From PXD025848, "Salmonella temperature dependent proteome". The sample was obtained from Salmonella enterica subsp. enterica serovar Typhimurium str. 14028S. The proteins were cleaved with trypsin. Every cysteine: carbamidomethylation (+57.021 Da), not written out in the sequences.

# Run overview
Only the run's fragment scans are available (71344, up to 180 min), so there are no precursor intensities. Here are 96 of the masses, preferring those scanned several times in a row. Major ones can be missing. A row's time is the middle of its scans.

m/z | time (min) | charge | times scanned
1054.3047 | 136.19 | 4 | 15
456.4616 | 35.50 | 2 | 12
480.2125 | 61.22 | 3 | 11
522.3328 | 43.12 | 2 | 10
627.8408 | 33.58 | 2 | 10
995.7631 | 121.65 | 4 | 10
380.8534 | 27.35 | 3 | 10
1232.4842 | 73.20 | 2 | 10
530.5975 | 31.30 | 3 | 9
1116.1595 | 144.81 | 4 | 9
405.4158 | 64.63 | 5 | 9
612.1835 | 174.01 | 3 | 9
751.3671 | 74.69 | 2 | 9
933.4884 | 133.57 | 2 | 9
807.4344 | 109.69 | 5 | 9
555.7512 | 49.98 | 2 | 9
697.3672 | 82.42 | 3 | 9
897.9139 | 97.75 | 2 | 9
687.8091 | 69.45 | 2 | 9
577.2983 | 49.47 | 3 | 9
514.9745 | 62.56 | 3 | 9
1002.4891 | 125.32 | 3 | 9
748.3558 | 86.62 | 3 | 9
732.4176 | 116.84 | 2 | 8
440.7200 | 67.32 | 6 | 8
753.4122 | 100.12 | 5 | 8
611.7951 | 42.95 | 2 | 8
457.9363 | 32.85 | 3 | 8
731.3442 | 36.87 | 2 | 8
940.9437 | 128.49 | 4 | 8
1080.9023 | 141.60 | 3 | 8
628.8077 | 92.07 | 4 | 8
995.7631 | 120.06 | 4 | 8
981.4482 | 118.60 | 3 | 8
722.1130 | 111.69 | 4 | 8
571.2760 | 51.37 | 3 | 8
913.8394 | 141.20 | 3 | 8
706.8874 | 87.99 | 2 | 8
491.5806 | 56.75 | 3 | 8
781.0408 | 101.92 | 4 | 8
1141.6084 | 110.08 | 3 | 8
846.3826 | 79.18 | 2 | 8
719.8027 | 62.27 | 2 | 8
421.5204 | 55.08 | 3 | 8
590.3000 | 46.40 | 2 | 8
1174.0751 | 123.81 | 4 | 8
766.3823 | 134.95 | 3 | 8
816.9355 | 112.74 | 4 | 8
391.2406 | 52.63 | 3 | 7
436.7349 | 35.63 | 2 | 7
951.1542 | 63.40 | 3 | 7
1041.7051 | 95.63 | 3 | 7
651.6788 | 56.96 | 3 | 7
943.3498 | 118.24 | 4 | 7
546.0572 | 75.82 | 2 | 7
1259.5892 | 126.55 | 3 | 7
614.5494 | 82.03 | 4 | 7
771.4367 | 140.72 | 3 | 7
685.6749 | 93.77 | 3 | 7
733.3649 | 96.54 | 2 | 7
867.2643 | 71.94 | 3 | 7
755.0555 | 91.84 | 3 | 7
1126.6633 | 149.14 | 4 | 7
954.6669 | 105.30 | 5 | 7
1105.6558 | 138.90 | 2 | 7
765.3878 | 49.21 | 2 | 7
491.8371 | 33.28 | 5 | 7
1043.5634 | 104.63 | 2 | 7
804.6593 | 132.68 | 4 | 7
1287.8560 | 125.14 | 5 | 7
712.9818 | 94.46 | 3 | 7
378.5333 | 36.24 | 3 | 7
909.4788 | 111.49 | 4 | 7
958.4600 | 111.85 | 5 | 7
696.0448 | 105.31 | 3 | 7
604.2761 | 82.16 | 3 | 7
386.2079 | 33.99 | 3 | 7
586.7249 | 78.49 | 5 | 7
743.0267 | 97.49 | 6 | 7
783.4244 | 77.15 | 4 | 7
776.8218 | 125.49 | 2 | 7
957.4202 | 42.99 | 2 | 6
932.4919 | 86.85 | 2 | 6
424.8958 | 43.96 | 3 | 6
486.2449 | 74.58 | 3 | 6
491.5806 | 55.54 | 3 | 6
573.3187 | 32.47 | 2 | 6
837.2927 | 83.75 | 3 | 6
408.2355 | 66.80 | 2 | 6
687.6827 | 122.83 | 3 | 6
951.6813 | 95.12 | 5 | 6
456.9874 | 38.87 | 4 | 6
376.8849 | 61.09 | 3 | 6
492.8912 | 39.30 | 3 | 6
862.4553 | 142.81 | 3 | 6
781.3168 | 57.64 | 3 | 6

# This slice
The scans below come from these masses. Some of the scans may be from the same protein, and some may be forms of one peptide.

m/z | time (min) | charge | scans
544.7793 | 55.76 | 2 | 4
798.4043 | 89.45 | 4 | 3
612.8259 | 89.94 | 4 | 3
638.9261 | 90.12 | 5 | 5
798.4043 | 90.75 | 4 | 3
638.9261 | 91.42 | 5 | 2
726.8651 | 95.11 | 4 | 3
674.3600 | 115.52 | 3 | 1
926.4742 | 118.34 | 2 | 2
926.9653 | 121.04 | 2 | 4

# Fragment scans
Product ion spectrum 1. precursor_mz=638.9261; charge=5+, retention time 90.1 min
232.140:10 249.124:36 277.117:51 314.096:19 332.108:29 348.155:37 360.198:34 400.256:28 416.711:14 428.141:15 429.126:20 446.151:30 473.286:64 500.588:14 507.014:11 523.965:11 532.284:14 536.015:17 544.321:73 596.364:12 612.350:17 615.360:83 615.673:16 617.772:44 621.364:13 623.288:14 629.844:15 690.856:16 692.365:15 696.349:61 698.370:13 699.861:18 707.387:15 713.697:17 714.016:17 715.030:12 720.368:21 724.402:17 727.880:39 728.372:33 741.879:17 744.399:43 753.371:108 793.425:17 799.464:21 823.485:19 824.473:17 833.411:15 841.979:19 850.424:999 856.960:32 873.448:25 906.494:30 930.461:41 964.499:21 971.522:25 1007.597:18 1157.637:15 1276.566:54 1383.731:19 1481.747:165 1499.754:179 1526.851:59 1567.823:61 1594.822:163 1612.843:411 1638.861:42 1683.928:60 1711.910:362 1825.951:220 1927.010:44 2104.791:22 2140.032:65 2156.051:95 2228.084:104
Fragment matches: y6 at 696.349 | y7 +G at 753.371 | y8 +P at 850.424 | b4 at 400.256 | b12^2 at 699.861 | b13 +T at 1499.754 | b13^3 at 500.588 | b14 +I at 1612.843 | b15 +V at 1711.910 | b16 +N at 1825.951 | b17 +T at 1927.010 | b20 +DDA at 2228.084 | y8-H2O^2 at 416.711 | b12-H2O^2 at 690.856 | b13-H2O at 1481.747 | b13-NH3^2 at 741.879 | b14-H2O at 1594.822 | b19-NH3 at 2140.032 | int(TDD-H2O) at 314.096 | int(TDD) at 332.108 | int(NTDD) at 446.151
Candidate: SAKLPHDRYQTTTIVNTDDAIPGSGMFVR
Chance of being right: 90%
Close rivals: none found
Protein: Transcriptional regulator (ytfJ, A0A0F6BAS3)

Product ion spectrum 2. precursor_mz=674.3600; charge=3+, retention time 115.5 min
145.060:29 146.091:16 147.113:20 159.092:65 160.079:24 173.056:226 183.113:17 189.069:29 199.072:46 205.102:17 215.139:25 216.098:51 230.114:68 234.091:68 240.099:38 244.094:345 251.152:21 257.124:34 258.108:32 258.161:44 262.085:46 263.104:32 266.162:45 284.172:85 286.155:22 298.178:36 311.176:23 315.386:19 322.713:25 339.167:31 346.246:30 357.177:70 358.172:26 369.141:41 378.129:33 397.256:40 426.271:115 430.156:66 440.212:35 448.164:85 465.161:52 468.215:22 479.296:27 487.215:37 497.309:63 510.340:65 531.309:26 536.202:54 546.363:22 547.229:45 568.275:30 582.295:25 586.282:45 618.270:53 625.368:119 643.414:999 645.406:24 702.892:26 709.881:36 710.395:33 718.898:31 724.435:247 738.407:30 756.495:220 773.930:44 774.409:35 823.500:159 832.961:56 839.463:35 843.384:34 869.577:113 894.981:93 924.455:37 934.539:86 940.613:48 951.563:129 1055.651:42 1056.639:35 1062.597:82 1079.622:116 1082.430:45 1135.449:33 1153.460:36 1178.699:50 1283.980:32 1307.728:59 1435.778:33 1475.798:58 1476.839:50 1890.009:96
Fragment matches: y1 +K at 147.113 | y2 +H at 284.172 | y3 +L at 397.256 | y4 +L at 510.340 | y5 +D at 625.368 | y6 +V at 724.435 | y7 +V at 823.500 | y8 +Q at 951.563 | y9 +Q at 1079.622 | y10 +V at 1178.699 | y11 +E at 1307.728 | y12 +Q at 1435.778 | b2 +DG at 173.056 | b3 +A at 244.094 | b4 +L at 357.177 | b6 +TQ at 586.282 | b8 +QE at 843.384 | y2-H2O at 266.162 | y8-NH3 at 934.539 | y9-NH3 at 1062.597 | y9-H2O^2 at 531.309 | y12-NH3^2 at 709.881 | b4-H2O at 339.167 | b5-H2O at 440.212 | b6-H2O at 568.275 | a2 at 145.060 | a3 at 216.098 | int(TQQ) at 358.172 | int(TQQE) at 487.215
Candidate: DGALTQQEVQQVVDLLHK
Chance of being right: 99%
Close rivals: none found
Protein: Transcriptional regulator (ytfJ, A0A0F6BAS3)
Likely also present: CTWVASDFDALIPSLKAK, 3+, precursor 674.68. Ions: b2 at 262.085 | y3 at 346.246 | b3 at 448.164 | y5 at 546.363 | b5 at 618.270 | y6 at 643.414 | y7 at 756.495 | y8 at 869.577 | y9 at 940.613 | y10 at 1055.651 | b9 at 1082.430 | b10 at 1153.460

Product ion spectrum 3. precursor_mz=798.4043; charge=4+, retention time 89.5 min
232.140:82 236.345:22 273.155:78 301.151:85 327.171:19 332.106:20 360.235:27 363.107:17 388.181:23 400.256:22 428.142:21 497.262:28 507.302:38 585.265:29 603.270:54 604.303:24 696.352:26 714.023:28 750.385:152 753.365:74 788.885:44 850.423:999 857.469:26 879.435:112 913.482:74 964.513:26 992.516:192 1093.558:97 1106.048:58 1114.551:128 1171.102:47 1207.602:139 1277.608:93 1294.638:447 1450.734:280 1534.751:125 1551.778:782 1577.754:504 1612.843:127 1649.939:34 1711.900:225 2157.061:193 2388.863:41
Same neutral mass as scan 1, at another charge. The peaks in common include scan 1's b4, b14, b15, y6, y7 and y8.
Fragment matches: y6 at 696.352 | y7 +G at 753.365 | y8 +P at 850.423 | b4 at 400.256 | b13^2 at 750.385 | b14 +I at 1612.843 | b15 +V at 1711.900 | b16^2 +N at 913.482 | b19 +TDD at 2157.061 | b20^2 +A at 1114.551 | b21^2 +I at 1171.102 | b20-NH3^2 at 1106.048 | int(TDD) at 332.106
Candidate: SAKLPHDRYQTTTIVNTDDAIPGSGMFVR
Chance of being right: 90%
Close rivals: none found
Protein: Transcriptional regulator (ytfJ, A0A0F6BAS3)

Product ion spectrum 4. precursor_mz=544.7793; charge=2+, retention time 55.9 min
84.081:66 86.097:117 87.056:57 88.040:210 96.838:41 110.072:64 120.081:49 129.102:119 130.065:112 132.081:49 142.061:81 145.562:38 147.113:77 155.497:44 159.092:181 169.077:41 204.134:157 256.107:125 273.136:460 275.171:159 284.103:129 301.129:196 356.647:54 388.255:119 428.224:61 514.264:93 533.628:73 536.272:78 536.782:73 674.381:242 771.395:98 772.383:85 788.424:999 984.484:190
Fragment matches: y1 +K at 147.113 | y2 +G at 204.134 | y3 +A at 275.171 | y4 +L at 388.255 | y7 +SAQ at 674.381 | y8 +N at 788.424 | b2 +NW at 301.129 | y1-H2O at 129.102 | y8-NH3 at 771.395 | b2-NH3 at 284.103 | a1 at 87.056 | a2 at 273.136 | immonium K-NH3 at 84.081 | immonium L/I at 86.097 | immonium W at 159.092
Candidate: NWNSAQLAGK
Chance of being right: 99%
Close rivals: none found
Protein: Transcriptional regulator (ytfJ, A0A0F6BAS3)

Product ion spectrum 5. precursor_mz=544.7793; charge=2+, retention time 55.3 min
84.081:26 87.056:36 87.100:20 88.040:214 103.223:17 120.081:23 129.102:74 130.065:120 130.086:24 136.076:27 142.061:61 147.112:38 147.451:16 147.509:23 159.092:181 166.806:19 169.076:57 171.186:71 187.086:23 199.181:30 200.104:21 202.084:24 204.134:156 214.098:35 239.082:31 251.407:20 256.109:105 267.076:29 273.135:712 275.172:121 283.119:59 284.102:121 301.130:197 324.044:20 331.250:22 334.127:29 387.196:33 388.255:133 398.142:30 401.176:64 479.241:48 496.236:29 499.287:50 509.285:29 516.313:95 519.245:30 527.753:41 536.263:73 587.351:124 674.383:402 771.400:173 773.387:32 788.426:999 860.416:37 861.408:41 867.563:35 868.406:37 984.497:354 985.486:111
Same precursor as scan 4. Shared peaks include that scan's b2, y1, y2, y3, y4, y7 and y8.
Fragment matches: y1 +K at 147.112 | y2 +G at 204.134 | y3 +A at 275.172 | y4 +L at 388.255 | y5 +Q at 516.313 | y6 +A at 587.351 | y7 +S at 674.383 | y8 +N at 788.426 | b2 +NW at 301.130 | y1-H2O at 129.102 | y1-NH3 at 130.086 | y5-NH3 at 499.287 | y8-NH3 at 771.400 | y9-NH3^2 at 479.241 | b2-H2O at 283.119 | b2-NH3 at 284.102 | b3-NH3 at 398.142 | a1 at 87.056 | a2 at 273.135 | parent-NH3^2 at 536.263 | int(AQ) at 200.104 | int(NS) at 202.084 | int(NSAQ) at 401.176 | immonium K-NH3 at 84.081 | immonium W at 159.092
Candidate: NWNSAQLAGK
Chance of being right: 99%
Close rivals: none found
Protein: Transcriptional regulator (ytfJ, A0A0F6BAS3)

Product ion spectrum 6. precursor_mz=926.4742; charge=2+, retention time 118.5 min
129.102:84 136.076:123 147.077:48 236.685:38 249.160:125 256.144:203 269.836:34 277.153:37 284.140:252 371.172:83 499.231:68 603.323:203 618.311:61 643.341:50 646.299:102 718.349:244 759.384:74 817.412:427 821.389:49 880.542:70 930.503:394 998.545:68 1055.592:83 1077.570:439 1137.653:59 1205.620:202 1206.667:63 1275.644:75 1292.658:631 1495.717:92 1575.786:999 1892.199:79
Fragment matches: y6 at 603.323 | y7 +D at 718.349 | y8 +V at 817.412 | y9 +I at 930.503 | y10 +F at 1077.570 | y11 +Q at 1205.620 | y12 +S at 1292.658 | y14 +PW at 1575.786 | b2 +LY at 277.153 | y12-NH3 at 1275.644 | a2 at 249.160 | int(PW-CO) at 256.144 | int(PW) at 284.140 | int(PWS) at 371.172 | int(PWSQ) at 499.231 | int(PWSQF) at 646.299 | int(PWSQFI) at 759.384 | immonium Y at 136.076
Candidate: LYPWSQFIVDSNGVAR
Chance of being right: 99%
Close rivals: none found
Protein: Transcriptional regulator (ytfJ, A0A0F6BAS3)

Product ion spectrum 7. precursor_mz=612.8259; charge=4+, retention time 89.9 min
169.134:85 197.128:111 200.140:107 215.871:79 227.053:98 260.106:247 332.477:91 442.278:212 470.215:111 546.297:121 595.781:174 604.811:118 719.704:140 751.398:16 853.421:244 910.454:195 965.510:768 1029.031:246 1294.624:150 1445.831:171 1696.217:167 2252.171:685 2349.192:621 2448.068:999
Fragment matches: y20 at 2252.171 | y20^3 at 751.398 | y21 +P at 2349.192 | b2 +VP at 197.128 | b11^2 at 546.297 | a2 at 169.134
Candidate: VPPVGIADRGELTLNKDEFSYK
Chance of being right: 60%
Close rivals: none found
Protein: Transcriptional regulator (ytfJ, A0A0F6BAS3), if the peptide is right

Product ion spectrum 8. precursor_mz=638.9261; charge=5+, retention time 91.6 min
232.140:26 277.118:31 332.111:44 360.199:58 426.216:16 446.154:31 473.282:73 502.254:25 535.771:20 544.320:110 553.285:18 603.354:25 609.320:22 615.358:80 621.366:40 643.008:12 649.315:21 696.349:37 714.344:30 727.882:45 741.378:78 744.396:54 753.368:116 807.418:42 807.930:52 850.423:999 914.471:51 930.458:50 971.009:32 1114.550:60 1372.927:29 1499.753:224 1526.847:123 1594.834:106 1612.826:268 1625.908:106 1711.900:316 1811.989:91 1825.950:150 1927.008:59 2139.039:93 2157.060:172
The same precursor as scan 1. Shared peaks include that scan's b13, b14, b15, b16, b17, y6, y7 and y8.
Fragment matches: y5 at 609.320 | y6 +S at 696.349 | y7 +G at 753.368 | y8 +P at 850.423 | b13 at 1499.753 | b14 +I at 1612.826 | b15 +V at 1711.900 | b16 +N at 1825.950 | b17 +T at 1927.008 | b17^3 at 643.008 | b19 +DD at 2157.060 | b20^2 +A at 1114.550 | b13-H2O^2 at 741.378 | b14-H2O at 1594.834 | b19-H2O at 2139.039 | int(TDD) at 332.111 | int(NTDD) at 446.154
Candidate: SAKLPHDRYQTTTIVNTDDAIPGSGMFVR
Chance of being right: 90%
Close rivals: none found
Protein: Transcriptional regulator (ytfJ, A0A0F6BAS3)

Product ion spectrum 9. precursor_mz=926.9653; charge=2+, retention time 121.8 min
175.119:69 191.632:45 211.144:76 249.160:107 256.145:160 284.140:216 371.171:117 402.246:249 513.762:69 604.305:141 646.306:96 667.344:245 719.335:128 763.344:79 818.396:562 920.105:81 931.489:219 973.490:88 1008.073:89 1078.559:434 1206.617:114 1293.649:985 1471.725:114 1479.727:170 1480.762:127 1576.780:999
Relative to scan 6, the neutral mass is about 0.98 Da heavier. Moved by the same mass: that scan's y6 to 604.305, y7 to 719.335, y8 to 818.396, y9 to 931.489, y10 to 1078.559.
Fragment matches: y1 +R at 175.119 | y4 +GVA at 402.246 | y6 +SN(+0.98) at 604.305 | y7 +D at 719.335 | y8 +V at 818.396 | y9 +I at 931.489 | y10 +F at 1078.559 | y11 +Q at 1206.617 | y12 +S at 1293.649 | y13 +W at 1479.727 | y14 +P at 1576.780 | a2 at 249.160 | int(PW-CO) at 256.145 | int(PW) at 284.140 | int(PWS) at 371.171
Candidate: LYPWSQFIVDSN(+0.98)GVAR
Chance of being right: 98%
Close rivals: none found
Protein: Transcriptional regulator (ytfJ, A0A0F6BAS3)

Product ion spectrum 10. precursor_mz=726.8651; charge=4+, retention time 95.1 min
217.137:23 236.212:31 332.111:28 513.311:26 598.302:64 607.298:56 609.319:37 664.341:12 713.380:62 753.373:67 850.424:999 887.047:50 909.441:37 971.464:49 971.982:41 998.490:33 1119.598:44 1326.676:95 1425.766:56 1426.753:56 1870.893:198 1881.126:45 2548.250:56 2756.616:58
Relative to scan 3, the neutral mass is about 286.16 Da lighter. Recurring here: that scan's y7 and y8. Moved by the same mass, divided by the ion's charge: that scan's b13^2 to 607.298 (b10^2 here), b14 to 1326.676 (b11 here), b15 to 1425.766 (b12 here), b19 to 1870.893 (b16 here), b20^2 to 971.464 (b17^2 here).
Fragment matches: y5 at 609.319 | y7 +GS at 753.373 | y8 +P at 850.424 | b10^2 at 607.298 | b11 +I at 1326.676 | b12 +V at 1425.766 | b12^2 at 713.380 | b16 at 1870.893 | b17^2 +A at 971.464 | b10-H2O^2 at 598.302 | int(TDD) at 332.111
Candidate: LPHDRYQTTTIVNTDDAIPGSGMFVR
Chance of being right: 90%
Close rivals: none found
Protein: Transcriptional regulator (ytfJ, A0A0F6BAS3)

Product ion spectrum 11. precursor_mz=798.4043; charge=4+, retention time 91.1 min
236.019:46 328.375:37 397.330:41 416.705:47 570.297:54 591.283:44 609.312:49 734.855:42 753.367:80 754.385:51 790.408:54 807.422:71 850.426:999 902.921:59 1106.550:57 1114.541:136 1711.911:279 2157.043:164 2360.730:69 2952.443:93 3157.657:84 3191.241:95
The same precursor as scan 3, but 2 min later. The peaks in common include that scan's b15, b19, b20^2, y7 and y8.
Fragment matches: y5 at 609.312 | y7 +GS at 753.367 | y8 +P at 850.426 | b15 at 1711.911 | b19 at 2157.043 | b20^2 +A at 1114.541 | y8-H2O^2 at 416.705
Candidate: SAKLPHDRYQTTTIVNTDDAIPGSGMFVR
Chance of being right: 60%
Close rivals: none found
Protein: Transcriptional regulator (ytfJ, A0A0F6BAS3), if the peptide is right

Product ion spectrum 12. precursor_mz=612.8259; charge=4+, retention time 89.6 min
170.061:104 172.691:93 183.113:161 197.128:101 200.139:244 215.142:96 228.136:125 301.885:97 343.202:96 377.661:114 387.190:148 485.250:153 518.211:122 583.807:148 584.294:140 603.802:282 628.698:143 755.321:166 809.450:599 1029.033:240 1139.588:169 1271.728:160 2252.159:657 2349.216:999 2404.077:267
Fragment matches: y20 at 2252.159 | y21 +P at 2349.216 | b2 +VP at 197.128
Candidate: VPPVGIADRGELTLNKDEFSYK
Chance of being right: 60%
Close rivals: none found
Protein: Transcriptional regulator (ytfJ, A0A0F6BAS3), if the peptide is right

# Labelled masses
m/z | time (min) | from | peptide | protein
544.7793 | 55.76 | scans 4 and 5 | NWNSAQLAGK | ytfJ
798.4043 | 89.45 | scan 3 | SAKLPHDRYQTTTIVNTDDAIPGSGMFVR | ytfJ
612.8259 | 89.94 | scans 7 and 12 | VPPVGIADRGELTLNKDEFSYK (uncertain) | ytfJ, if the peptide is right
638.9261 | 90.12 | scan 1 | SAKLPHDRYQTTTIVNTDDAIPGSGMFVR | ytfJ
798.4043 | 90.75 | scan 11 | SAKLPHDRYQTTTIVNTDDAIPGSGMFVR (uncertain) | ytfJ, if the peptide is right
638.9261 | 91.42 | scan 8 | SAKLPHDRYQTTTIVNTDDAIPGSGMFVR | ytfJ
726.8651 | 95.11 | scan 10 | LPHDRYQTTTIVNTDDAIPGSGMFVR | ytfJ
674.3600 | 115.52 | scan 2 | DGALTQQEVQQVVDLLHK | ytfJ
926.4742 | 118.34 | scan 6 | LYPWSQFIVDSNGVAR | ytfJ
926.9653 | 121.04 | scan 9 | LYPWSQFIVDSN(+0.98)GVAR | ytfJ

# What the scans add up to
- Scans 1, 2, 3, 4, 5, 6, 8, 9 and 10: 5 peptides of Transcriptional regulator (ytfJ, A0A0F6BAS3). These scans cover residues 51-60, 86-114, 123-138 and 164-181 of its 185 residues. Scans 7, 11 and 12 may belong here too.